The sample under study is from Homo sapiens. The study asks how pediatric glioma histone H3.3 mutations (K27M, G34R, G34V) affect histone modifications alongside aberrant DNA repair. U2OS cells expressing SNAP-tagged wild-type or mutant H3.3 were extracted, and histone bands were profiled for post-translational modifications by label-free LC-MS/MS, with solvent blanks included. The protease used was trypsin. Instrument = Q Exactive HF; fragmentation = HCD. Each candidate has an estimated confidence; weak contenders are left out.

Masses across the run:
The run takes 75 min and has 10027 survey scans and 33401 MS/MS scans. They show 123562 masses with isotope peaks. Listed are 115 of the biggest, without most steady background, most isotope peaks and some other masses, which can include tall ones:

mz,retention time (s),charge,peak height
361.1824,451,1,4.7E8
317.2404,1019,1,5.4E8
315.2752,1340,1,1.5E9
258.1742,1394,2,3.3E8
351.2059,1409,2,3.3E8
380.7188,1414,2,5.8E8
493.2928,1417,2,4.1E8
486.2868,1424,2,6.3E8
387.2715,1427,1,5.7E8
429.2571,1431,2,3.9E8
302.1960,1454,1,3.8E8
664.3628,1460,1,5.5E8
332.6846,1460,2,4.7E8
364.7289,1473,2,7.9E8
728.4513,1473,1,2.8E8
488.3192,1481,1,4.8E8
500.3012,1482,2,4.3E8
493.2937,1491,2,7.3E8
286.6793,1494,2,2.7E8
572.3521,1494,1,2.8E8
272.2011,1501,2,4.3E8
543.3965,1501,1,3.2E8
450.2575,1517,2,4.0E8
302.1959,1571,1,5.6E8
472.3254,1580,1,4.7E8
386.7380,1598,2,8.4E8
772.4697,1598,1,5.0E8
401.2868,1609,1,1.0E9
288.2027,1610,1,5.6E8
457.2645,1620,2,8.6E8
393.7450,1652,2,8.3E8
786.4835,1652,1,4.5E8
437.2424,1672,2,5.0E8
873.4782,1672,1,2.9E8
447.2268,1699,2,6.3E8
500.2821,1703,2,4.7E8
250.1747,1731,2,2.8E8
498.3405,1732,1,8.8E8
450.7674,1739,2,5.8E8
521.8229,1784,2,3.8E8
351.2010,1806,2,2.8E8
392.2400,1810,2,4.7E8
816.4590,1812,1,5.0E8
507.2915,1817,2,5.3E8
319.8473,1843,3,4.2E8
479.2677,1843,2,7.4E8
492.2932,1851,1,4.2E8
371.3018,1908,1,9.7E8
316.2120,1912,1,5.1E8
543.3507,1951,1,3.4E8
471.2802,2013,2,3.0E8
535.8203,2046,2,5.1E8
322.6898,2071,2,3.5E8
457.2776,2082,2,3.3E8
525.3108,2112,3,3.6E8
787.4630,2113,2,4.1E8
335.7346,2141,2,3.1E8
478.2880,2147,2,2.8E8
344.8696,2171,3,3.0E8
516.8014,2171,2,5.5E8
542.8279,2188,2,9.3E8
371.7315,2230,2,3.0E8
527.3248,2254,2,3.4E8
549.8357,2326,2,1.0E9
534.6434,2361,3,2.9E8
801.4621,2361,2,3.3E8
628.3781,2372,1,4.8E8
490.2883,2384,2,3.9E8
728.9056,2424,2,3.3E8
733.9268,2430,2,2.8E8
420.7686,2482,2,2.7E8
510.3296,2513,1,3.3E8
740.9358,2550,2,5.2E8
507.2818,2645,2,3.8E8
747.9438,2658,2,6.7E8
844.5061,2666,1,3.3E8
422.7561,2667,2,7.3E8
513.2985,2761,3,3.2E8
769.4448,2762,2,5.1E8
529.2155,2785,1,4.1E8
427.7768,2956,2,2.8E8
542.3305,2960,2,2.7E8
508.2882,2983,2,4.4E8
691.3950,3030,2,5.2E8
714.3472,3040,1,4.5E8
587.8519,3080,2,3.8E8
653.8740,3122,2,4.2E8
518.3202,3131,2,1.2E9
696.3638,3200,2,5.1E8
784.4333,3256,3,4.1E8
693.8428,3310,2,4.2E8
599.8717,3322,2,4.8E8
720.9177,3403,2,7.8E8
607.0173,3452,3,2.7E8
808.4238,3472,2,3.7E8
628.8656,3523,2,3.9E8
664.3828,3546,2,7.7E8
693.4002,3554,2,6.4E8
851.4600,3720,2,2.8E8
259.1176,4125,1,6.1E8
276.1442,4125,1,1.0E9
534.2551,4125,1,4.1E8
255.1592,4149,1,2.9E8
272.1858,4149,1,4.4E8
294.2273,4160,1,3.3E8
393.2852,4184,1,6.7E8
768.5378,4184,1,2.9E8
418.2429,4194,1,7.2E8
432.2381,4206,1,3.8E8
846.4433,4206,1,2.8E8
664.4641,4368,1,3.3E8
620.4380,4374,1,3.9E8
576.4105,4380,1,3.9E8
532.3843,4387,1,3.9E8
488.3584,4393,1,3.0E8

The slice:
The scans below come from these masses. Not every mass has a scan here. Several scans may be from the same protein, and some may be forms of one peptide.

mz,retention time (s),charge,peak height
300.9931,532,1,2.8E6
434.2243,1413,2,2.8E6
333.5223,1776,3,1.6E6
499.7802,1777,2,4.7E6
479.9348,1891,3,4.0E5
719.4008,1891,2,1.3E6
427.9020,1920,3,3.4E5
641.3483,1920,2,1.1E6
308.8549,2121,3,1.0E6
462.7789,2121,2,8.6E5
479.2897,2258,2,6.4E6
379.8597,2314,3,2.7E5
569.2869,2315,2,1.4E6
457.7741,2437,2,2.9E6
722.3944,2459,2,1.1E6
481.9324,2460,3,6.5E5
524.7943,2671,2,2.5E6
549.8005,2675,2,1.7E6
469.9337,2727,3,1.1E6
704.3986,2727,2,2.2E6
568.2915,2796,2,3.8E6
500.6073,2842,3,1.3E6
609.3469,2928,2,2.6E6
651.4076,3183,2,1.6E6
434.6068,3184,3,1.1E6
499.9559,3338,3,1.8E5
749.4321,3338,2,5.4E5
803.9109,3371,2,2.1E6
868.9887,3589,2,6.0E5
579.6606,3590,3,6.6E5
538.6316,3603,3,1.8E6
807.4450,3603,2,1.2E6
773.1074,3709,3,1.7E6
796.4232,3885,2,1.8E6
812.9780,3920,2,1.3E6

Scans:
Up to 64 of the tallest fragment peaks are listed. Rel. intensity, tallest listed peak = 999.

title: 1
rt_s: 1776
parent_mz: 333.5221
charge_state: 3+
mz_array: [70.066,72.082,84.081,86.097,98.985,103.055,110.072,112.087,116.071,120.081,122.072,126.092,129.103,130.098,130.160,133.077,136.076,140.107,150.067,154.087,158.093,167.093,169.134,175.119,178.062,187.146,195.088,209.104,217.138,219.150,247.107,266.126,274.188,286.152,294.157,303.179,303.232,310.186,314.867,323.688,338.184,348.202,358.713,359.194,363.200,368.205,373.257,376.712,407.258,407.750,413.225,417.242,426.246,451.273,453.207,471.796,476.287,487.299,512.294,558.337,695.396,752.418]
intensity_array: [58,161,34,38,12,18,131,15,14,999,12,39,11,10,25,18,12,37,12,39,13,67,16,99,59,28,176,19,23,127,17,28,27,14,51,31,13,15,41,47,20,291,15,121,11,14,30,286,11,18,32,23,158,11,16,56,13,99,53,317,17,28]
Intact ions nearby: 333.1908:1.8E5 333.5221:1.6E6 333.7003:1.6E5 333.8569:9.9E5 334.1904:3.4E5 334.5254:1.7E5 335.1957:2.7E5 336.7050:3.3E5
ID: FVGHAK[+56.0262]QR
Confidence in the match: 90%
Other possibilities: none close
Protein: CCA tRNA nucleotidyltransferase 1, mitochondrial (TRNT1, Q96Q11)
Matched peaks:
m/z 72.082: V immonium
m/z 110.072: H immonium
m/z 112.087: R-17 immonium
m/z 120.081: F immonium
m/z 158.093: y1-17
m/z 167.093: internal-GH-28
m/z 175.119: y1
m/z 195.088: internal-GH
m/z 209.104: internal-HA
m/z 219.150: a2
m/z 266.126: internal-GHA
m/z 286.152: b3-18
m/z 294.157: internal-VGH
m/z 303.179: y2
m/z 348.202: y5^2+
m/z 376.712: y6^2+
m/z 426.246: y7^2+
m/z 487.299: y3
m/z 558.337: y4
m/z 695.396: y5
m/z 752.418: y6

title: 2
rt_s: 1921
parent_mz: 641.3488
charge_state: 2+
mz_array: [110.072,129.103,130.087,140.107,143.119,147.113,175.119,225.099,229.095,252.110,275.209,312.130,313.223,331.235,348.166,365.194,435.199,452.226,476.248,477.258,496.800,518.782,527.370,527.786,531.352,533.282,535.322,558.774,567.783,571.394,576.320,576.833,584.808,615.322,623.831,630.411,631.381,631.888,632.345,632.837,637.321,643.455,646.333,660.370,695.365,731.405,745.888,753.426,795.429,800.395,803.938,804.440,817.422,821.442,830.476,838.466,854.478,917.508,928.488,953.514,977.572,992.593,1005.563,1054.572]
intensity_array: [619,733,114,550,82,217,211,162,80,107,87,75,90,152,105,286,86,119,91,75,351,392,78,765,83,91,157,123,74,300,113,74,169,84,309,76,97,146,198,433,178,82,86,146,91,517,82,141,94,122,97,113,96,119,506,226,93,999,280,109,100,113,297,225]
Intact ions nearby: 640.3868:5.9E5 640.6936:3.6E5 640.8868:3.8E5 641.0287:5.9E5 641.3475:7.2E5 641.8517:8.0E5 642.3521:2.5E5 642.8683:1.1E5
ID: LNHSVAK[+56.0262]ETAR
Confidence in the match: 90%
Other possibilities: none close
Protein: SNARE-associated protein Snapin (SNAPIN, O95295)
Matched peaks:
m/z 110.072: H immonium
m/z 175.119: y1
m/z 225.099: internal-HS
m/z 252.110: internal-NH
m/z 348.166: b3-17
m/z 365.194: b3
m/z 435.199: b4-17
m/z 452.226: b4
m/z 476.248: y4
m/z 527.786: y9^2+
m/z 533.282: b5-18
m/z 584.808: y10^2+
m/z 632.345: precursor-18^2+
m/z 632.837: precursor-17^2+
m/z 660.370: y5
m/z 731.405: y6
m/z 830.476: y7
m/z 917.508: y8
m/z 1054.572: y9

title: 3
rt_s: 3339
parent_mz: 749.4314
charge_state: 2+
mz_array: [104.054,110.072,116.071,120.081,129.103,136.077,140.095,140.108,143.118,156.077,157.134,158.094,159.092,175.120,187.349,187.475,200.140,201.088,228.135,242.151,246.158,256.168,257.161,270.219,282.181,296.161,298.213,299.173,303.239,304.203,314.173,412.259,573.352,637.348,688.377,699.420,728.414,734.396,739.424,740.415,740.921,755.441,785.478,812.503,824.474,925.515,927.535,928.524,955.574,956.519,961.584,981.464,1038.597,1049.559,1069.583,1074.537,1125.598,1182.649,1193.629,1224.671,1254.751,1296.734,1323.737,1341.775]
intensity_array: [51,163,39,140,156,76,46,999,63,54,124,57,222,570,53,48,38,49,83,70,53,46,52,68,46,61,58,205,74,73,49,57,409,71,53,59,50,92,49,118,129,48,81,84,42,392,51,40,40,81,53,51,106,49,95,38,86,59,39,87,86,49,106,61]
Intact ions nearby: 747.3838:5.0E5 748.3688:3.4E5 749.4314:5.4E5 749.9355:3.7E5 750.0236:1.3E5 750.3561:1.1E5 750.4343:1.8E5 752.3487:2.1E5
ID: GGK[+56.0262]LLREDLWVR
Confidence in the match: 90%
Other possibilities: none close
Protein: N-acetylglucosamine-6-phosphate deacetylase (AMDHD2, Q9Y303)
Matched peaks:
m/z 158.094: y1-17
m/z 159.092: W immonium
m/z 175.120: y1
m/z 257.161: y2-17
m/z 299.173: b3
m/z 412.259: b4
m/z 573.352: y4
m/z 688.377: y5
m/z 740.415: precursor-18^2+
m/z 740.921: precursor-17^2+
m/z 925.515: b8
m/z 1038.597: b9
m/z 1069.583: y8-17
m/z 1182.649: y9-17
m/z 1224.671: b10
m/z 1323.737: b11

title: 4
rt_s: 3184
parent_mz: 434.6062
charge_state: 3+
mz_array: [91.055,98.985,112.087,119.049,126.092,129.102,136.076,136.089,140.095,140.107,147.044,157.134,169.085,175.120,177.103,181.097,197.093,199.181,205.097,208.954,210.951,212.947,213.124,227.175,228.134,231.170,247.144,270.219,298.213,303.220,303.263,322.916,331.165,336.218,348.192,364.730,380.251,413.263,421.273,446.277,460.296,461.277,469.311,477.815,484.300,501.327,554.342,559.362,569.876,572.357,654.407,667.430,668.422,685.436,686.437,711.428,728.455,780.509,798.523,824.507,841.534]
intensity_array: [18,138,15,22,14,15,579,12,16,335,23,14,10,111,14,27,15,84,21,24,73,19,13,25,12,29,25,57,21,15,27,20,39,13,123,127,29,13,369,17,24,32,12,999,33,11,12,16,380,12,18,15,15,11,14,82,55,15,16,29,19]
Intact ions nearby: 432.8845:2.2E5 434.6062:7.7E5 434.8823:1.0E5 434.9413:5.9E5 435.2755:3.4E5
ID: YK[+56.0262]LLGGLAVRR
Confidence in the match: 90%
Other possibilities: none close
Protein: Small ribosomal subunit protein uS3 (RPS3, P23396)
Matched peaks:
m/z 112.087: R-17 immonium
m/z 136.076: Y immonium
m/z 175.120: y1
m/z 199.181: internal-LL-28
m/z 227.175: internal-LL
m/z 228.134: internal-LGG
m/z 270.219: internal-K[+56.0262]L-28
m/z 298.213: internal-K[+56.0262]L
m/z 331.165: b2-17
m/z 336.218: y6^2+
m/z 348.192: b2
m/z 364.730: y7^2+
m/z 380.251: y10^3+
m/z 413.263: y3-17
m/z 421.273: y8^2+
m/z 461.277: b3
m/z 477.815: y9^2+
m/z 484.300: y4-17
m/z 501.327: y4
m/z 569.876: y10^2+
m/z 654.407: y6-17
m/z 711.428: y7-17
m/z 728.455: y7
m/z 824.507: y8-17
m/z 841.534: y8

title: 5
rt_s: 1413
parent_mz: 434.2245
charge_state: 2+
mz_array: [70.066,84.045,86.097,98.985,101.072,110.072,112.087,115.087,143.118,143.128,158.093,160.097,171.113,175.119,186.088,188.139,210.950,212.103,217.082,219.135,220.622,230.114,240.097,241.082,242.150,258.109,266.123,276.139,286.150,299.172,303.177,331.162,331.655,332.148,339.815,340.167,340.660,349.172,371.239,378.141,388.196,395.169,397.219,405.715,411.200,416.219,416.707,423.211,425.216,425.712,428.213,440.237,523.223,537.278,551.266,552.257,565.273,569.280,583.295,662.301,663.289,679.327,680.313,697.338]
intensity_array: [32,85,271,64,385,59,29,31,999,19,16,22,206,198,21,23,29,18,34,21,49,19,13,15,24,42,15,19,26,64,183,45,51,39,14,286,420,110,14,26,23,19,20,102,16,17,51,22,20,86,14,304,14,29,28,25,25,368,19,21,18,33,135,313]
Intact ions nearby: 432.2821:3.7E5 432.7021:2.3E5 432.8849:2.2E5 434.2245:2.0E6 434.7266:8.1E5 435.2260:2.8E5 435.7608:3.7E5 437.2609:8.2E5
ID: GLQEHQR
Confidence in the match: 99%
Other possibilities: none close
Protein: Mitochondrial inner membrane protein Mpv17 (MPV17, P39210)
Matched peaks:
m/z 84.045: E-18 immonium
m/z 86.097: L/I immonium
m/z 101.072: Q immonium
m/z 110.072: H immonium
m/z 112.087: R-17 immonium
m/z 143.118: a2
m/z 158.093: y1-17
m/z 171.113: b2
m/z 175.119: y1
m/z 230.114: internal-QE-28
m/z 240.097: internal-QE-18
m/z 242.150: internal-LQ
m/z 258.109: internal-QE
m/z 266.123: internal-HQ
m/z 276.139: y4-18^2+
m/z 286.150: y2-17
m/z 299.172: b3
m/z 303.177: y2
m/z 340.167: y5-18^2+
m/z 340.660: y5-17^2+
m/z 349.172: y5^2+
m/z 395.169: internal-QEH
m/z 405.715: y6^2+
m/z 423.211: y3-17
m/z 425.216: precursor-18^2+
m/z 425.712: precursor-17^2+
m/z 428.213: b4
m/z 440.237: y3
m/z 523.223: internal-QEHQ
m/z 537.278: a5
m/z 551.266: y4-18
m/z 552.257: y4-17
m/z 565.273: b5
m/z 569.280: y4
m/z 679.327: y5-18
m/z 680.313: y5-17
m/z 697.338: y5

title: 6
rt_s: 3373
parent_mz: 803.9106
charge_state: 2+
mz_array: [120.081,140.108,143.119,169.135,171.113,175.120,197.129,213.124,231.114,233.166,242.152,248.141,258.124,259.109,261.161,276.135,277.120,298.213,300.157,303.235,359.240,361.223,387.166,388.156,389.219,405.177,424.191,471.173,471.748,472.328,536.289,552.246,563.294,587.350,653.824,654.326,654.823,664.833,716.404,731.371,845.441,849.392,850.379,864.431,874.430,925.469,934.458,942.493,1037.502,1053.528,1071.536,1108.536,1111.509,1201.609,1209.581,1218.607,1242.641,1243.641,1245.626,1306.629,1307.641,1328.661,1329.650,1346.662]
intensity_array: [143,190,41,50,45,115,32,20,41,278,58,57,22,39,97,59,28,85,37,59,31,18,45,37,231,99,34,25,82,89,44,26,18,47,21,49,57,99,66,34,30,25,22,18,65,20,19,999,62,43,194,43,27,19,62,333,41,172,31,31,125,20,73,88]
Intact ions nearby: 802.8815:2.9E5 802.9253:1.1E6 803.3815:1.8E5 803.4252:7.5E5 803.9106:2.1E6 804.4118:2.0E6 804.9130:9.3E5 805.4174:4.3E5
ID: FIQFEPEEDIK[+56.0262]R
Confidence in the match: 90%
Other possibilities: none close
Protein: Ufm1-specific protease 2 (UFSP2, Q9NUQ7)
Matched peaks:
m/z 120.081: F immonium
m/z 175.120: y1
m/z 233.166: a2
m/z 242.152: internal-IQ
m/z 248.141: internal-QF-28
m/z 259.109: internal-FE-18
m/z 261.161: b2
m/z 276.135: internal-QF
m/z 277.120: internal-FE
m/z 298.213: internal-IK[+56.0262]
m/z 359.240: y2
m/z 361.223: a3
m/z 387.166: internal-QFE-18
m/z 389.219: b3
m/z 405.177: internal-QFE
m/z 471.173: internal-PEED
m/z 471.748: y7^2+
m/z 472.328: y3
m/z 536.289: b4
m/z 587.350: y4
m/z 664.833: y10-18^2+
m/z 716.404: y5
m/z 845.441: y6
m/z 925.469: y7-17
m/z 942.493: y7
m/z 1053.528: y8-18
m/z 1071.536: y8
m/z 1218.607: y9
m/z 1328.661: y10-18
m/z 1329.650: y10-17
m/z 1346.662: y10

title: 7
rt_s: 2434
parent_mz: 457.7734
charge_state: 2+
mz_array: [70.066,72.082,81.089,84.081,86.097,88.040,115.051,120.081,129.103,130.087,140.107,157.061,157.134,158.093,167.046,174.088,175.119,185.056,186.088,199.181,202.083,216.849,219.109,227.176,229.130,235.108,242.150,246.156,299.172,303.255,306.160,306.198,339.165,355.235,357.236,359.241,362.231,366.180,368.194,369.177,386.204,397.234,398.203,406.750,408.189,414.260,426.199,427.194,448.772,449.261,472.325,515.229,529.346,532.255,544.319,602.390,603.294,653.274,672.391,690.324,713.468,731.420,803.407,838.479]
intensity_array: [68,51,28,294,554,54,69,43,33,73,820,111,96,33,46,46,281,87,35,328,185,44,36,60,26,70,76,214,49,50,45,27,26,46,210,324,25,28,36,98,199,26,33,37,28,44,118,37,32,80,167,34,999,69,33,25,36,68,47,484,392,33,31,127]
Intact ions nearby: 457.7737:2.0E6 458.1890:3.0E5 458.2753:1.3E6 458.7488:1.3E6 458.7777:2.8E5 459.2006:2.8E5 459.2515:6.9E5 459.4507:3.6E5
ID: SNK[+56.0262]GLLAR
Confidence in the match: 90%
Other possibilities: none close
Protein: Activator of basal transcription 1 (ABT1, Q9ULW3)
Matched peaks:
m/z 86.097: L/I immonium
m/z 158.093: y1-17
m/z 174.088: a2
m/z 175.119: y1
m/z 185.056: b2-17
m/z 199.181: internal-LL-28
m/z 202.083: b2
m/z 227.176: internal-LL
m/z 229.130: y2-17
m/z 242.150: internal-K[+56.0262]G
m/z 246.156: y2
m/z 299.172: internal-NK[+56.0262]
m/z 355.235: internal-K[+56.0262]GL
m/z 357.236: y6^2+
m/z 359.241: y3
m/z 368.194: b3-18
m/z 369.177: b3-17
m/z 386.204: b3
m/z 414.260: y7^2+
m/z 426.199: b4-17
m/z 448.772: precursor-18^2+
m/z 449.261: precursor-17^2+
m/z 472.325: y4
m/z 529.346: y5
m/z 713.468: y6

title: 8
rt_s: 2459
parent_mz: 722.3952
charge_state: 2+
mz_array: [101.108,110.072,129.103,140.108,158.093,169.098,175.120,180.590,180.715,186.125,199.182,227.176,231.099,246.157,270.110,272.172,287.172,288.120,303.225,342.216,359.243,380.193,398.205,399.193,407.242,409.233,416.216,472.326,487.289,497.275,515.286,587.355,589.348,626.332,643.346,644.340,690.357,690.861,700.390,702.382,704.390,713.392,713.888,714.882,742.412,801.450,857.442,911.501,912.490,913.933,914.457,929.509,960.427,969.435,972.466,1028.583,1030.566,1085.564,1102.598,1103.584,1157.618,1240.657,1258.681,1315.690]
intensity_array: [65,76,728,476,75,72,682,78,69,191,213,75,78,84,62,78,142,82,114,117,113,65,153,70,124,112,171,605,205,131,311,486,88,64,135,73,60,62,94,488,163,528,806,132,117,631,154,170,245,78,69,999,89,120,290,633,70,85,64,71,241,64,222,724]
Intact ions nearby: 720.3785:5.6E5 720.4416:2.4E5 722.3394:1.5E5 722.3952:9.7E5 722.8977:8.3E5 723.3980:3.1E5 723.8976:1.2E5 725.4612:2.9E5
ID: KGTEVQVDDIK[+56.0262]R
Confidence in the match: 90%
Other possibilities: none close
Protein: RuvB-like 2 (RUVBL2, Q9Y230)
Matched peaks:
m/z 101.108: a1
m/z 158.093: y1-17
m/z 169.098: b2-17
m/z 175.120: y1
m/z 186.125: b2
m/z 231.099: internal-TE
m/z 270.110: internal-GTE-18
m/z 287.172: b3
m/z 288.120: internal-GTE
m/z 342.216: y2-17
m/z 359.243: y2
m/z 398.205: b4-18
m/z 399.193: b4-17
m/z 416.216: b4
m/z 472.326: y3
m/z 487.289: a5
m/z 497.275: b5-18
m/z 515.286: b5
m/z 587.355: y4
m/z 626.332: b11-18^2+
m/z 643.346: b6
m/z 702.382: y5
m/z 713.392: precursor-18^2+
m/z 713.888: precursor-17^2+
m/z 742.412: b7
m/z 801.450: y6
m/z 857.442: b8
m/z 911.501: y7-18
m/z 912.490: y7-17
m/z 929.509: y7
m/z 972.466: b9
m/z 1028.583: y8
m/z 1085.564: b10
m/z 1157.618: y9
m/z 1240.657: y10-18
m/z 1258.681: y10
m/z 1315.690: y11

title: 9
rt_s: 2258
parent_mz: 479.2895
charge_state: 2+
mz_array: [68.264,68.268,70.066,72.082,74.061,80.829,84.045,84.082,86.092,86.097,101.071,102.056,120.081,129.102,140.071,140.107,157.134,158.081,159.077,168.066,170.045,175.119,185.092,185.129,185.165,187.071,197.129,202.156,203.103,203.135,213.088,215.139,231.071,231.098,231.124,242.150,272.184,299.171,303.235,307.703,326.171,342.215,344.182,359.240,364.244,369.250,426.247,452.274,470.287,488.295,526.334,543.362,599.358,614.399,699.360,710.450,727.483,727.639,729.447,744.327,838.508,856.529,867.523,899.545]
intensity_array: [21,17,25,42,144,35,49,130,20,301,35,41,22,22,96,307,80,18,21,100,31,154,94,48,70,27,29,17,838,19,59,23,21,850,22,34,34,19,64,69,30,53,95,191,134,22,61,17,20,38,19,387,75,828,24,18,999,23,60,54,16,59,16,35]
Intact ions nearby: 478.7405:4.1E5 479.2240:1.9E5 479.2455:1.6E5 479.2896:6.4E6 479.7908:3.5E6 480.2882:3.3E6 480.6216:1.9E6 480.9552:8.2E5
ID: TELAK[+56.0262]K[+56.0262]R
Confidence in the match: 90%
Other possibilities: none close
Protein: Putative RNA-binding protein Luc7-like 1 (LUC7L, Q9NQ29)
Matched peaks:
m/z 74.061: a1
m/z 84.045: E-18 immonium
m/z 86.097: L/I immonium
m/z 102.056: E immonium
m/z 157.134: internal-LA-28
m/z 175.119: y1
m/z 185.129: internal-LA
m/z 203.103: a2
m/z 213.088: b2-18
m/z 231.098: b2
m/z 307.703: y4^2+
m/z 326.171: b3-18
m/z 342.215: y2-17
m/z 344.182: b3
m/z 359.240: y2
m/z 364.244: y5^2+
m/z 369.250: internal-K[+56.0262]K[+56.0262]
m/z 470.287: precursor-18^2+
m/z 526.334: y3-17
m/z 543.362: y3
m/z 614.399: y4
m/z 710.450: y5-17
m/z 727.483: y5
m/z 838.508: y6-18
m/z 856.529: y6

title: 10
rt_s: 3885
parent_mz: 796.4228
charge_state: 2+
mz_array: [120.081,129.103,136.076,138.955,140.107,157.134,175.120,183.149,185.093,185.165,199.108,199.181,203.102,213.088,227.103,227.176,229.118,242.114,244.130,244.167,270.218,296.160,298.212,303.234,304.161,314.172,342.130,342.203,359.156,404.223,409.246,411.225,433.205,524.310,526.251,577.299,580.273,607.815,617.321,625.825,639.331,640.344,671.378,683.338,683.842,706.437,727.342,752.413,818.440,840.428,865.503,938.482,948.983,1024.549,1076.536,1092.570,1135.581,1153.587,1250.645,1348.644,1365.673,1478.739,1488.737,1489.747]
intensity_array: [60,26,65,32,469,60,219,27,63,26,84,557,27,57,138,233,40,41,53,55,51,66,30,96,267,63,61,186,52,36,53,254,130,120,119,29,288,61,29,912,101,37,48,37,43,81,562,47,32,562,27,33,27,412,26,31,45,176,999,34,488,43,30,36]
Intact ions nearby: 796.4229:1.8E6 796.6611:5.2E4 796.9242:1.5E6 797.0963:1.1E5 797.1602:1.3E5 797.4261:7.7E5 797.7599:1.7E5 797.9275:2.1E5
ID: ILDPEK[+56.0262]LFFEER
Confidence in the match: 90%
Other possibilities: none close
Protein: N-acetylglucosamine-6-phosphate deacetylase (AMDHD2, Q9Y303)
Matched peaks:
m/z 120.081: F immonium
m/z 175.120: y1
m/z 185.093: internal-DP-28
m/z 199.108: internal-PE-28
m/z 199.181: a2
m/z 213.088: internal-DP
m/z 227.103: internal-PE
m/z 227.176: b2
m/z 229.118: internal-LD
m/z 270.218: internal-K[+56.0262]L-28
m/z 296.160: internal-EK[+56.0262]-18
m/z 298.212: internal-K[+56.0262]L
m/z 304.161: y2
m/z 314.172: internal-EK[+56.0262]
m/z 342.130: internal-DPE
m/z 342.203: b3
m/z 411.225: internal-PEK[+56.0262]
m/z 433.205: y3
m/z 524.310: internal-PEK[+56.0262]L
m/z 526.251: internal-DPEK[+56.0262]
m/z 577.299: y8^2+
m/z 580.273: y4
m/z 625.825: y9^2+
m/z 671.378: internal-PEK[+56.0262]LF
m/z 683.338: y10^2+
m/z 683.842: y10^2+ 13C
m/z 727.342: y5
m/z 752.413: b6
m/z 818.440: internal-PEK[+56.0262]LFF
m/z 840.428: y6
m/z 865.503: b7
m/z 1024.549: y7
m/z 1135.581: y8-18
m/z 1153.587: y8
m/z 1250.645: y9
m/z 1348.644: y10-17
m/z 1365.673: y10

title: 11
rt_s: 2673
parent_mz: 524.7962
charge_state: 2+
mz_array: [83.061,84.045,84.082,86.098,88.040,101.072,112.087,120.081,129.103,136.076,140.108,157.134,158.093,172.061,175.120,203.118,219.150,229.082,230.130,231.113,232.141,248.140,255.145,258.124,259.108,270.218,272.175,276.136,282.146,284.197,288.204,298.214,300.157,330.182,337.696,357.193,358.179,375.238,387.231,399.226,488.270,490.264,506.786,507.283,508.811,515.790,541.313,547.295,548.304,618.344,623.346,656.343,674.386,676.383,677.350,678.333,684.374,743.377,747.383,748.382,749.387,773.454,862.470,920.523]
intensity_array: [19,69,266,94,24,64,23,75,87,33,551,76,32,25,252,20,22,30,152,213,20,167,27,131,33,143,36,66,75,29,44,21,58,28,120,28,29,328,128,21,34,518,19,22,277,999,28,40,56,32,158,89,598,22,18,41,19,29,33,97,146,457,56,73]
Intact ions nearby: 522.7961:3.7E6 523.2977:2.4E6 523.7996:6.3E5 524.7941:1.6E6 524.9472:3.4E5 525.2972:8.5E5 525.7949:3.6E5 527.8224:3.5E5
ID: QFVK[+56.0262]DSIR
Confidence in the match: 90%
Other possibilities: none close
Protein: Protein transport protein Sec61 subunit gamma (SEC61G, P60059)
Matched peaks:
m/z 84.045: Q-17 immonium
m/z 86.098: L/I immonium
m/z 88.040: D immonium
m/z 101.072: a1
m/z 112.087: R-17 immonium
m/z 120.081: F immonium
m/z 158.093: y1-17
m/z 175.120: y1
m/z 248.140: a2
m/z 258.124: b2-18
m/z 259.108: b2-17
m/z 276.136: b2
m/z 284.197: internal-VK[+56.0262]
m/z 288.204: y2
m/z 300.157: internal-K[+56.0262]D
m/z 337.696: y5^2+
m/z 357.193: b3-18
m/z 358.179: b3-17
m/z 375.238: y3
m/z 387.231: y6^2+
m/z 399.226: internal-VK[+56.0262]D
m/z 490.264: y4
m/z 515.790: precursor-18^2+
m/z 541.313: b4-18
m/z 656.343: b5-18
m/z 674.386: y5
m/z 743.377: b6-18
m/z 773.454: y6
m/z 920.523: y7

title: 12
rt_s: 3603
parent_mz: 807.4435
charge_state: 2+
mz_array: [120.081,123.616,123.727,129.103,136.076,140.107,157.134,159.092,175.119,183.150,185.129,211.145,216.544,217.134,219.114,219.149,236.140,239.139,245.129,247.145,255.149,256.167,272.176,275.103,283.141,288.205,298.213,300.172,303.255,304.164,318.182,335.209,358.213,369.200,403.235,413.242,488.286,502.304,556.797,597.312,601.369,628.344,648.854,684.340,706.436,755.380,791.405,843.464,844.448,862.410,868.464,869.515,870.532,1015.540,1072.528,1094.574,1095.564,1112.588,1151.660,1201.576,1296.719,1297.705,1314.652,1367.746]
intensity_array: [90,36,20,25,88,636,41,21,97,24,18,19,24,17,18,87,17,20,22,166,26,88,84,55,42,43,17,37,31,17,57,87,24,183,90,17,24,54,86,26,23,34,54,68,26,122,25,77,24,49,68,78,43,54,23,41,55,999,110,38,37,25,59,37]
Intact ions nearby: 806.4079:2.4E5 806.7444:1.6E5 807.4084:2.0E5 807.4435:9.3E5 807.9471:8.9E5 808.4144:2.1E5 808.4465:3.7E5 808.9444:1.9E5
ID: VFAK[+56.0262]PFLASLDGHR
Confidence in the match: 90%
Other possibilities: none close
Protein: DDB1- and CUL4-associated factor 13 (DCAF13, Q9NV06)
Matched peaks:
m/z 120.081: F immonium
m/z 157.134: internal-LA-28
m/z 175.119: y1
m/z 185.129: internal-LA
m/z 217.134: internal-PF-28
m/z 219.114: internal-FA
m/z 219.149: a2
m/z 245.129: internal-PF
m/z 247.145: b2
m/z 256.167: internal-AK[+56.0262]
m/z 300.172: b3-18
m/z 318.182: b3
m/z 358.213: internal-PFL
m/z 369.200: y3
m/z 403.235: internal-FAK[+56.0262]
m/z 502.304: b4
m/z 556.797: y10^2+
m/z 597.312: y5
m/z 648.854: y11^2+
m/z 684.340: y6
m/z 755.380: y7
m/z 868.464: y8
m/z 1015.540: y9
m/z 1094.574: y10-18
m/z 1095.564: y10-17
m/z 1112.588: y10
m/z 1296.719: y11
m/z 1367.746: y12

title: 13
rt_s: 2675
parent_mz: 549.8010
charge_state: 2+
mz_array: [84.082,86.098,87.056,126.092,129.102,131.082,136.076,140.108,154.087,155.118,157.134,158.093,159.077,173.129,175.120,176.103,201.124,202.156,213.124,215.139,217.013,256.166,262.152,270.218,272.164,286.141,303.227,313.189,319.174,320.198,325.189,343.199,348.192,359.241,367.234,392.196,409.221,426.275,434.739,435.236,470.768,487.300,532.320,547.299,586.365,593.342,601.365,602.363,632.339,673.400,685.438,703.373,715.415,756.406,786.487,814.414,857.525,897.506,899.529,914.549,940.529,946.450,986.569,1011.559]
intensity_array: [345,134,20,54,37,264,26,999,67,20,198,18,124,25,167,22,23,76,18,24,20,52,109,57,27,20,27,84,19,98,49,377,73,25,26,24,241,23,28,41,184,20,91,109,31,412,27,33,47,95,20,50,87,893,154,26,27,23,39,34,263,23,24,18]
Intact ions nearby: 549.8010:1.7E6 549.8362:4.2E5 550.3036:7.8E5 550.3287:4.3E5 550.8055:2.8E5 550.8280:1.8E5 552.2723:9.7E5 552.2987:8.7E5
ID: SAK[+56.0262]YK[+56.0262]FSR
Confidence in the match: 90%
Other possibilities: none close
Protein: Putative RNA-binding protein Luc7-like 1 (LUC7L, Q9NQ29)
Matched peaks:
m/z 131.082: a2
m/z 136.076: Y immonium
m/z 158.093: y1-17
m/z 159.077: b2
m/z 175.120: y1
m/z 256.166: internal-AK[+56.0262]
m/z 262.152: y2
m/z 320.198: internal-K[+56.0262]Y-28
m/z 325.189: b3-18
m/z 343.199: b3
m/z 348.192: internal-K[+56.0262]Y
m/z 392.196: y3-17
m/z 409.221: y3
m/z 470.768: y6^2+
m/z 593.342: y4
m/z 756.406: y5
m/z 940.529: y6
m/z 1011.559: y7

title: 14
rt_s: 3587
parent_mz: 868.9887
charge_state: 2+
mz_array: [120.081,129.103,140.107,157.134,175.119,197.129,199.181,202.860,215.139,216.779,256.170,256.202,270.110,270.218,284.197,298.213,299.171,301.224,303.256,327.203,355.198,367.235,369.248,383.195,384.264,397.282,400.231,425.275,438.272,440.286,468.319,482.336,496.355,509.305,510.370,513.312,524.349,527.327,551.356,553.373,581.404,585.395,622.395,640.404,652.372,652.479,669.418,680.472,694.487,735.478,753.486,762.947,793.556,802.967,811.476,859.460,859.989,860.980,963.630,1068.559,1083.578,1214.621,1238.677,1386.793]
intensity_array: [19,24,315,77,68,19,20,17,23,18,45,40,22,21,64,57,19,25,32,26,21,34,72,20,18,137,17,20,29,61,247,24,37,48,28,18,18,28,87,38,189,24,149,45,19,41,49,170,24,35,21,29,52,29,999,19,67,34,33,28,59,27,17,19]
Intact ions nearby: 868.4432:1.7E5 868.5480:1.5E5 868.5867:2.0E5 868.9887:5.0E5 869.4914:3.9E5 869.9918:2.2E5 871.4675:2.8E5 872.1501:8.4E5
ID: DPGIVGLLTSDRLPAGR
Confidence in the match: 99%
Other possibilities: none close
Protein: N-acetylglucosamine-6-phosphate deacetylase (AMDHD2, Q9Y303)
Matched peaks:
m/z 175.119: y1
m/z 270.110: b3
m/z 284.197: internal-GLL
m/z 327.203: internal-GIVG
m/z 355.198: a4
m/z 367.235: internal-PGIV
m/z 383.195: b4
m/z 400.231: y4
m/z 513.312: y5
m/z 652.372: b7
m/z 669.418: y6
m/z 762.947: y15^2+
m/z 802.967: y16-17^2+
m/z 811.476: y16^2+
m/z 859.989: precursor-18^2+
m/z 1068.559: b11
m/z 1238.677: y12-17

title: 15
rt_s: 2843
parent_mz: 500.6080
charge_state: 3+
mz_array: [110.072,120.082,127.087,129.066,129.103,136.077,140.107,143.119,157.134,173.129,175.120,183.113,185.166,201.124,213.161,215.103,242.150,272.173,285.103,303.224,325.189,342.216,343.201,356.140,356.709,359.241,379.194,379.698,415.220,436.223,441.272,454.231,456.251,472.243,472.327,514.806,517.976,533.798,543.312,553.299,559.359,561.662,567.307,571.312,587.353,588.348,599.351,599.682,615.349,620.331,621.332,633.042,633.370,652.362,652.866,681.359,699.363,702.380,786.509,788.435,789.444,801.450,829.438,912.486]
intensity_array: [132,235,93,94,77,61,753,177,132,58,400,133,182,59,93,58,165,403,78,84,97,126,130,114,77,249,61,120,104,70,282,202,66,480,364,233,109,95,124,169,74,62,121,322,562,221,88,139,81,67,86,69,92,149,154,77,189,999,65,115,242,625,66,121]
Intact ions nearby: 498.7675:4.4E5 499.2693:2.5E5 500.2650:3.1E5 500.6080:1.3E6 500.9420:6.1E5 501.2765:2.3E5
ID: K[+56.0262]GTEVQVDDIK[+56.0262]R
Confidence in the match: 45%
Other possibilities: [+56.0262]-KGTEVQVDDIK[+56.0262]R, 45%
These differ only in where the modification sits.
Protein: RuvB-like 2 (RUVBL2, Q9Y230)
Matched peaks (top candidate):
m/z 157.134: a1
m/z 175.120: y1
m/z 215.103: internal-VD
m/z 242.150: b2
m/z 325.189: b3-18
m/z 342.216: y2-17
m/z 343.201: b3
m/z 359.241: y2
m/z 454.231: b4-18
m/z 456.251: y7-18^2+
m/z 472.243: b4
m/z 472.327: y3
m/z 553.299: b5-18
m/z 571.312: b5
m/z 587.353: y4
m/z 621.332: y10-17^2+
m/z 681.359: b6-18
m/z 699.363: b6
m/z 702.380: y5
m/z 801.450: y6
m/z 912.486: y7-17

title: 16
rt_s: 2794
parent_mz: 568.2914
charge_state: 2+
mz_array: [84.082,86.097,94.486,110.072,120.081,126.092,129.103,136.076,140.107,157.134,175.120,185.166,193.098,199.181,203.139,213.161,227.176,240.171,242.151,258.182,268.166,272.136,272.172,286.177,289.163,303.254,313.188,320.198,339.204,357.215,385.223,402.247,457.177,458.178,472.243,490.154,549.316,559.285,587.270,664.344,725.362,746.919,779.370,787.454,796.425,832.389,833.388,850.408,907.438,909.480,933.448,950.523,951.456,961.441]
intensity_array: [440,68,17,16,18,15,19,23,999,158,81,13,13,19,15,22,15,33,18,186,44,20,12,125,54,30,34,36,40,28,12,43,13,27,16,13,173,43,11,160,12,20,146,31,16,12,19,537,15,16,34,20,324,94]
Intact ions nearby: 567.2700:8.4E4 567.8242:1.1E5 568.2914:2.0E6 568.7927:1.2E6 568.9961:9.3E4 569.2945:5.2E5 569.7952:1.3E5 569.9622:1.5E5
ID: K[+56.0262]TADDFLNR
Confidence in the match: 90%
Other possibilities: none close
Protein: Cyclin-H (CCNH, P51946)
Matched peaks:
m/z 86.097: L/I immonium
m/z 120.081: F immonium
m/z 157.134: a1
m/z 175.120: y1
m/z 258.182: a2
m/z 268.166: b2-18
m/z 272.136: y2-17
m/z 286.177: b2
m/z 289.163: y2
m/z 339.204: b3-18
m/z 357.215: b3
m/z 385.223: y3-17
m/z 402.247: y3
m/z 472.243: b4
m/z 549.316: y4
m/z 559.285: precursor-18^2+
m/z 587.270: b5
m/z 664.344: y5
m/z 779.370: y6
m/z 833.388: y7-17
m/z 850.408: y7
m/z 933.448: y8-18
m/z 951.456: y8

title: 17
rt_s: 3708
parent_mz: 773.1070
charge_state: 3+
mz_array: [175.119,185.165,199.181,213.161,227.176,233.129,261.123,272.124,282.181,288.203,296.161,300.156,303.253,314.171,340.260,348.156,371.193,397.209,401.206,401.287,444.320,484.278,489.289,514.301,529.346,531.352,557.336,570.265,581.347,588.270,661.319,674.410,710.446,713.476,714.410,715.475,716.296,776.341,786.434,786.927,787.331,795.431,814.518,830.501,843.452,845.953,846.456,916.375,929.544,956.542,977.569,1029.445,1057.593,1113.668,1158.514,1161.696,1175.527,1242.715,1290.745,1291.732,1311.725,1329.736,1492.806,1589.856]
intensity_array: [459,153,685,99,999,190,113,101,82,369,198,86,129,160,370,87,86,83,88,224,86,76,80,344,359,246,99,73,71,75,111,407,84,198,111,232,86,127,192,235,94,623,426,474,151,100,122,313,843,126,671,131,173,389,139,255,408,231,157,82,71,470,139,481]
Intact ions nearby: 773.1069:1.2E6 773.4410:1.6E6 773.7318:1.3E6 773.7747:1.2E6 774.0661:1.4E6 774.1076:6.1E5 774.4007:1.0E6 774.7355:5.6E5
ID: LLIVSTTPYSEK[+56.0262]DTK[+56.0262]QILR
Confidence in the match: 90%
Other possibilities: none close
Protein: RuvB-like 2 (RUVBL2, Q9Y230)
Matched peaks:
m/z 175.119: y1
m/z 185.165: internal-IV-28
m/z 199.181: a2
m/z 213.161: internal-IV
m/z 227.176: b2
m/z 233.129: internal-PY-28
m/z 261.123: internal-PY
m/z 288.203: y2
m/z 296.161: internal-EK[+56.0262]-18
m/z 300.156: internal-K[+56.0262]D
m/z 314.171: internal-EK[+56.0262]
m/z 340.260: b3
m/z 348.156: internal-PYS
m/z 401.206: internal-SEK[+56.0262]
m/z 401.287: y3
m/z 529.346: y4
m/z 557.336: y8^2+
m/z 661.319: internal-PYSEK[+56.0262]
m/z 710.446: b7-18
m/z 713.476: y5
m/z 786.434: y12-18^2+
m/z 786.927: y12-17^2+
m/z 795.431: y12^2+
m/z 814.518: y6
m/z 845.953: y13^2+
m/z 846.456: y13^2+ 13C
m/z 929.544: y7
m/z 1057.593: b10-18
m/z 1113.668: y8
m/z 1242.715: y9
m/z 1311.725: y10-18
m/z 1329.736: y10
m/z 1492.806: y11
m/z 1589.856: y12

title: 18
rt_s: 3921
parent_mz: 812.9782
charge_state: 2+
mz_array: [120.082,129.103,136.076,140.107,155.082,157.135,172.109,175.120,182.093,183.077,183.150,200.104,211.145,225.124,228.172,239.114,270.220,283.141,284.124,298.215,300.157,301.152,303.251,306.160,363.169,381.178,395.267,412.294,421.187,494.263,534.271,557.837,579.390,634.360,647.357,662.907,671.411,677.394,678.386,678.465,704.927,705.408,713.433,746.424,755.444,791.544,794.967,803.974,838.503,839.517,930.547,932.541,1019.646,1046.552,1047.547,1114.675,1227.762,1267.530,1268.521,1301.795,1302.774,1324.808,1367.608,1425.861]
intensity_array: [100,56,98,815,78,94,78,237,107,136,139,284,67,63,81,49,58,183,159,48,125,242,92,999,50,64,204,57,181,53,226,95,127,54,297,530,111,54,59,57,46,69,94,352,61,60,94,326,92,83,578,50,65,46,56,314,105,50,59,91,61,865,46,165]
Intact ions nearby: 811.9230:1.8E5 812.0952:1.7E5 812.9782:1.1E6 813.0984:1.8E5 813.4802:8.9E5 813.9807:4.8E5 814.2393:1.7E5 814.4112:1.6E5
ID: QATPLK[+56.0262]K[+56.0262]VILDMR
Confidence in the match: 90%
Other possibilities: none close
Protein: DDB1- and CUL4-associated factor 13 (DCAF13, Q9NV06)
Matched peaks:
m/z 172.109: a2
m/z 175.120: y1
m/z 182.093: b2-18
m/z 183.077: b2-17
m/z 183.150: internal-PL-28
m/z 200.104: b2
m/z 211.145: internal-PL
m/z 270.220: internal-LK[+56.0262]-28
m/z 283.141: b3-18
m/z 284.124: b3-17
m/z 298.215: internal-LK[+56.0262]
m/z 301.152: b3
m/z 306.160: y2
m/z 381.178: b4-17
m/z 395.267: internal-PLK[+56.0262]
m/z 421.187: y3
m/z 494.263: b5-17
m/z 534.271: y4
m/z 557.837: y8^2+
m/z 579.390: internal-PLK[+56.0262]K[+56.0262]
m/z 647.357: y5
m/z 662.907: y10^2+
m/z 677.394: b6-18
m/z 678.386: b6-17
m/z 713.433: y11^2+
m/z 746.424: y6
m/z 791.544: internal-PLK[+56.0262]K[+56.0262]VI
m/z 803.974: precursor-18^2+
m/z 930.547: y7
m/z 1114.675: y8
m/z 1227.762: y9
m/z 1301.795: b11-18
m/z 1302.774: b11-17
m/z 1324.808: y10
m/z 1425.861: y11

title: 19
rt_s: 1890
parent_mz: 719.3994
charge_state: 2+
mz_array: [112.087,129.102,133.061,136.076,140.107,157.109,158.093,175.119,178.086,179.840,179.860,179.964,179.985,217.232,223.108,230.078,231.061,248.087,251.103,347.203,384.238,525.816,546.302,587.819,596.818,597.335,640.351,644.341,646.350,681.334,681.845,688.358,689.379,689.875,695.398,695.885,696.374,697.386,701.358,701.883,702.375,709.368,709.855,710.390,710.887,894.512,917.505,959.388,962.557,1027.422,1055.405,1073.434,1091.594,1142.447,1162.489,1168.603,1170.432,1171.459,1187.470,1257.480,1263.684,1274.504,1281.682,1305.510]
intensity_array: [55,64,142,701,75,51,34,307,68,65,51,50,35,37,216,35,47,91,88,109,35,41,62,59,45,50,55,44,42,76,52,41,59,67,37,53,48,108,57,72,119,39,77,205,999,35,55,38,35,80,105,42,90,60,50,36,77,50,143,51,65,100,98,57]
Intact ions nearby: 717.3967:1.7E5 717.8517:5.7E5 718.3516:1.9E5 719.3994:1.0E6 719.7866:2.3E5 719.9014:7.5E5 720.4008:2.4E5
ID: RLNHSVAK[+56.0262]ETAR
Confidence in the match: 90%
Other possibilities: none close
Protein: SNARE-associated protein Snapin (SNAPIN, O95295)
Matched peaks:
m/z 112.087: R-17 immonium
m/z 157.109: y1-18
m/z 158.093: y1-17
m/z 175.119: y1
m/z 347.203: y3
m/z 384.238: b3
m/z 546.302: b9^2+
m/z 587.819: b10-18^2+
m/z 596.818: b10^2+
m/z 689.379: b6-18
m/z 710.390: precursor-18^2+
m/z 710.887: precursor-17^2+
m/z 917.505: y8
m/z 962.557: b8
m/z 1091.594: b9
m/z 1168.603: y10
m/z 1263.684: b11
m/z 1281.682: y11

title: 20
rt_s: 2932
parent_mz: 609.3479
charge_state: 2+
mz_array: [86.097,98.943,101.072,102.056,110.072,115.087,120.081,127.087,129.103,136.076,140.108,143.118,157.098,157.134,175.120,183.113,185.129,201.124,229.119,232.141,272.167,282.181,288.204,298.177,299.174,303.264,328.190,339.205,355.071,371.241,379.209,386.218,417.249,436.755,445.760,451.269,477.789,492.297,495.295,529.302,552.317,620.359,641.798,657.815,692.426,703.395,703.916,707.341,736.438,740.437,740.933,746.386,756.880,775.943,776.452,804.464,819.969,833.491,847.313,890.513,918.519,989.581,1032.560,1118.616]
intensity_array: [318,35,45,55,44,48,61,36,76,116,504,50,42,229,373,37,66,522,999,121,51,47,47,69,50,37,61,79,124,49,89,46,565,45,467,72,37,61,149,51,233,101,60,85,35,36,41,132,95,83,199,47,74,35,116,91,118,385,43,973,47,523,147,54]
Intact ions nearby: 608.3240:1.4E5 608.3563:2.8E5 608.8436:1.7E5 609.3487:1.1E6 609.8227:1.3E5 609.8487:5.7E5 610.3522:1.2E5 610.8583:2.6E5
ID: VEVGPK[+56.0262]TYIR
Confidence in the match: 90%
Other possibilities: none close
Protein: Major vault protein (MVP, Q14764)
Matched peaks:
m/z 86.097: L/I immonium
m/z 102.056: E immonium
m/z 129.103: internal-VG-28
m/z 136.076: Y immonium
m/z 157.098: internal-VG
m/z 175.120: y1
m/z 201.124: a2
m/z 229.119: b2
m/z 282.181: internal-PK[+56.0262]
m/z 288.204: y2
m/z 328.190: b3
m/z 339.205: internal-GPK[+56.0262]
m/z 417.249: y6^2+
m/z 436.755: y7-18^2+
m/z 445.760: y7^2+
m/z 451.269: y3
m/z 495.295: y8^2+
m/z 552.317: y4
m/z 736.438: y5
m/z 833.491: y6
m/z 890.513: y7
m/z 989.581: y8
m/z 1118.616: y9

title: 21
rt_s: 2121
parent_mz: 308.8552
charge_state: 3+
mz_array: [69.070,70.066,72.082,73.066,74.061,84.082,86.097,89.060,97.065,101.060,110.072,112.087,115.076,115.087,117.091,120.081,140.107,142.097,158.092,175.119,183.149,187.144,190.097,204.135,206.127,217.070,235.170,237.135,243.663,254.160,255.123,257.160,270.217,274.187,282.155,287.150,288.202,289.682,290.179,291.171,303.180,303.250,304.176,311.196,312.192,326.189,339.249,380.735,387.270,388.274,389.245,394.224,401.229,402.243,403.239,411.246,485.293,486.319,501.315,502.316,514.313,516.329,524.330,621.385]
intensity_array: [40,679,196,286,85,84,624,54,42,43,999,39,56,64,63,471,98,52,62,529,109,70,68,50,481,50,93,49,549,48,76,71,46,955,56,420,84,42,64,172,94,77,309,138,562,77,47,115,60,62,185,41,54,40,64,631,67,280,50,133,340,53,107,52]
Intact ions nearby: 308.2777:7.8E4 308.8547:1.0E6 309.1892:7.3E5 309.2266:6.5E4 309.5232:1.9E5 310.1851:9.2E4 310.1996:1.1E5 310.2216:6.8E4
ID: FRPLHVR
Confidence in the match: 99%
Other possibilities: none close
Protein: Activator of basal transcription 1 (ABT1, Q9ULW3)
Matched peaks:
m/z 70.066: P immonium
m/z 72.082: V immonium
m/z 86.097: L/I immonium
m/z 110.072: H immonium
m/z 112.087: R-17 immonium
m/z 120.081: F immonium
m/z 158.092: y1-17
m/z 175.119: y1
m/z 206.127: y3^2+
m/z 237.135: internal-HV
m/z 254.160: internal-RP
m/z 257.160: y2-17
m/z 274.187: y2
m/z 287.150: b2-17
m/z 303.180: precursor-17^3+
m/z 304.176: b2
m/z 311.196: y5^2+
m/z 326.189: b5^2+
m/z 380.735: y6-17^2+
m/z 389.245: y6^2+
m/z 401.229: b3
m/z 411.246: y3
m/z 486.319: a4
m/z 514.313: b4
m/z 524.330: y4
m/z 621.385: y5

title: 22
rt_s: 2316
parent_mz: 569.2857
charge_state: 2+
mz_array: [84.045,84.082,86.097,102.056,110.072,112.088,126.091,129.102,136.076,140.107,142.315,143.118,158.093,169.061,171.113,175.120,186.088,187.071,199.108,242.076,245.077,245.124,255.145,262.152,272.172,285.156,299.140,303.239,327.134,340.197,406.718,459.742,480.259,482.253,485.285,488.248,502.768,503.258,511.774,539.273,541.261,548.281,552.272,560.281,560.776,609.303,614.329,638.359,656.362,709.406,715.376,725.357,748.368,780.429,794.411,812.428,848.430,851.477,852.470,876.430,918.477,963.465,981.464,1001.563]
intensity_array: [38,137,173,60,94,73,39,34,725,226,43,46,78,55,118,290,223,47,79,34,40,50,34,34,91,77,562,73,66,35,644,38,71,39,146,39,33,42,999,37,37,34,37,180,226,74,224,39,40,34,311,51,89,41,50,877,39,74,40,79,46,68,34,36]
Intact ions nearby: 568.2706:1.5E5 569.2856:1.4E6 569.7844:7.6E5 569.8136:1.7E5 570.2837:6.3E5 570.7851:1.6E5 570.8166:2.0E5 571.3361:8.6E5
ID: DSGIREAFSR
Confidence in the match: 99%
Other possibilities: none close
Protein: Guanine nucleotide-binding protein subunit alpha-12 (GNA12, Q03113)
Matched peaks:
m/z 84.045: E-18 immonium
m/z 86.097: L/I immonium
m/z 102.056: E immonium
m/z 112.088: R-17 immonium
m/z 158.093: y1-17
m/z 175.120: y1
m/z 242.076: b3-18
m/z 245.124: y2-17
m/z 262.152: y2
m/z 459.742: y8-17^2+
m/z 480.259: y4
m/z 502.768: y9-18^2+
m/z 503.258: y9-17^2+
m/z 511.774: y9^2+
m/z 560.281: precursor-18^2+
m/z 560.776: precursor-17^2+
m/z 609.303: y5
m/z 848.430: a8
m/z 876.430: b8
m/z 918.477: y8-17
m/z 963.465: b9

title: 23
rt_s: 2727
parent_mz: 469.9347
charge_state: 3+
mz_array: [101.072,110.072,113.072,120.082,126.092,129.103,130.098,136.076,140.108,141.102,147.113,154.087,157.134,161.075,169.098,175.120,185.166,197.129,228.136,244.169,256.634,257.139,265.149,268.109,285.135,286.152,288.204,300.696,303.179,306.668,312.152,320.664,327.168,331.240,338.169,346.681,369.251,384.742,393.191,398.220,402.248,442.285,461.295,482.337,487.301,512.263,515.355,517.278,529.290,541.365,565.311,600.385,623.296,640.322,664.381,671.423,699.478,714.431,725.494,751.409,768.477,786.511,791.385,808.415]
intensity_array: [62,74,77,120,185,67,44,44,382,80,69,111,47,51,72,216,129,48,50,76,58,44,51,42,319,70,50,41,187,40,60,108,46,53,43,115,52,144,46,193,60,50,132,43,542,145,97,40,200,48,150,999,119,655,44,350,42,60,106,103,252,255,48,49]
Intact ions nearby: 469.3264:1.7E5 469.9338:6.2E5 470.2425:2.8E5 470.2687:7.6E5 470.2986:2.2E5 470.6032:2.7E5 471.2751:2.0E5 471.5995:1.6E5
ID: FHINQPALK[+56.0262]QR
Confidence in the match: 90%
Other possibilities: none close
Protein: Outer mitochondrial transmembrane helix translocase (ATAD1, Q8NBU5)
Matched peaks:
m/z 101.072: Q immonium
m/z 110.072: H immonium
m/z 120.082: F immonium
m/z 141.102: internal-PA-28
m/z 169.098: internal-PA
m/z 175.120: y1
m/z 228.136: internal-IN
m/z 256.634: b4^2+
m/z 257.139: a2
m/z 285.135: b2
m/z 286.152: y2-17
m/z 300.696: y4^2+
m/z 303.179: y2
m/z 312.152: b5-17^2+
m/z 320.664: b5^2+
m/z 369.251: internal-ALK[+56.0262]
m/z 384.742: y6^2+
m/z 398.220: b3
m/z 487.301: y3
m/z 512.263: b4
m/z 600.385: y4
m/z 623.296: b5-17
m/z 640.322: b5
m/z 671.423: y5
m/z 768.477: y6
m/z 791.385: b7-17
m/z 808.415: b7

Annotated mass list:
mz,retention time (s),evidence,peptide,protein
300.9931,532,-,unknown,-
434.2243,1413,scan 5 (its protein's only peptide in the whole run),GLQEHQR,MPV17 (rests on one peptide)
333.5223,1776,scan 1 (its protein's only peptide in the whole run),FVGHAK[+56.0262]QR,TRNT1 (rests on one peptide)
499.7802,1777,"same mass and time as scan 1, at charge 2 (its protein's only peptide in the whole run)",FVGHAK[+56.0262]QR,TRNT1 (rests on one peptide)
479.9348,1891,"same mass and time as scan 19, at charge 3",RLNHSVAK[+56.0262]ETAR,SNAPIN
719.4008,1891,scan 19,RLNHSVAK[+56.0262]ETAR,SNAPIN
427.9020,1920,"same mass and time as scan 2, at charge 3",LNHSVAK[+56.0262]ETAR,SNAPIN
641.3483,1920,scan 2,LNHSVAK[+56.0262]ETAR,SNAPIN
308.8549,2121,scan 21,FRPLHVR,ABT1
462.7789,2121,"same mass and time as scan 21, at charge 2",FRPLHVR,ABT1
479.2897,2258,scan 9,TELAK[+56.0262]K[+56.0262]R,LUC7L
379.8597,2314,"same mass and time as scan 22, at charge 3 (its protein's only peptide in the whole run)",DSGIREAFSR,GNA12 (rests on one peptide)
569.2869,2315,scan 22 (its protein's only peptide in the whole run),DSGIREAFSR,GNA12 (rests on one peptide)
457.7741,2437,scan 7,SNK[+56.0262]GLLAR,ABT1
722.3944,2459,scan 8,KGTEVQVDDIK[+56.0262]R,RUVBL2
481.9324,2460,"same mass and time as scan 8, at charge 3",KGTEVQVDDIK[+56.0262]R,RUVBL2
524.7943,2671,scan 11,QFVK[+56.0262]DSIR,SEC61G
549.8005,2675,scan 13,SAK[+56.0262]YK[+56.0262]FSR,LUC7L
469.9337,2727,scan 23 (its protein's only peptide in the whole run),FHINQPALK[+56.0262]QR,ATAD1 (rests on one peptide)
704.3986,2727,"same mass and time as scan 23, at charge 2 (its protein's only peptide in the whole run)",FHINQPALK[+56.0262]QR,ATAD1 (rests on one peptide)
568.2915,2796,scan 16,K[+56.0262]TADDFLNR,CCNH
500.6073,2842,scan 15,K[+56.0262]GTEVQVDDIK[+56.0262]R (site uncertain),RUVBL2
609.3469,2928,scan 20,VEVGPK[+56.0262]TYIR,MVP
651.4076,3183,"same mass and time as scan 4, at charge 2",YK[+56.0262]LLGGLAVRR,RPS3
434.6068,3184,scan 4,YK[+56.0262]LLGGLAVRR,RPS3
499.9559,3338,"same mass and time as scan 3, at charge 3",GGK[+56.0262]LLREDLWVR,AMDHD2
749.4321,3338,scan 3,GGK[+56.0262]LLREDLWVR,AMDHD2
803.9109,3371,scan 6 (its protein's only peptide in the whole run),FIQFEPEEDIK[+56.0262]R,UFSP2 (rests on one peptide)
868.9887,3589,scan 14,DPGIVGLLTSDRLPAGR,AMDHD2
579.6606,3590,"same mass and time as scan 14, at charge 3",DPGIVGLLTSDRLPAGR,AMDHD2
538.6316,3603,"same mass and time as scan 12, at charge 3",VFAK[+56.0262]PFLASLDGHR,DCAF13
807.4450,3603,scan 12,VFAK[+56.0262]PFLASLDGHR,DCAF13
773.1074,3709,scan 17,LLIVSTTPYSEK[+56.0262]DTK[+56.0262]QILR,RUVBL2
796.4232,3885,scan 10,ILDPEK[+56.0262]LFFEER,AMDHD2
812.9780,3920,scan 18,QATPLK[+56.0262]K[+56.0262]VILDMR,DCAF13

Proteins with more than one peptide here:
- Scans 2 and 19: 2 peptides of SNARE-associated protein Snapin (SNAPIN, O95295). These scans cover residues 108-119 of its 136 residues.
- Scans 3, 10 and 14: 3 peptides of N-acetylglucosamine-6-phosphate deacetylase (AMDHD2, Q9Y303). These scans cover residues 23-34, 38-49 and 244-260 of its 409 residues.
- Scans 7 and 21: 2 peptides of Activator of basal transcription 1 (ABT1, Q9ULW3). These scans cover residues 57-63 and 245-252 of its 272 residues.
- Scans 8, 15 and 17: 2 peptides of RuvB-like 2 (RUVBL2, Q9Y230). These scans cover residues 354-372 and 417-428 of its 463 residues.
- Scans 9 and 13: 2 peptides of Putative RNA-binding protein Luc7-like 1 (LUC7L, Q9NQ29). These scans cover residues 101-107 and 321-328 of its 371 residues.
- Scans 12 and 18: 2 peptides of DDB1- and CUL4-associated factor 13 (DCAF13, Q9NV06). These scans cover residues 53-66 and 228-240 of its 445 residues.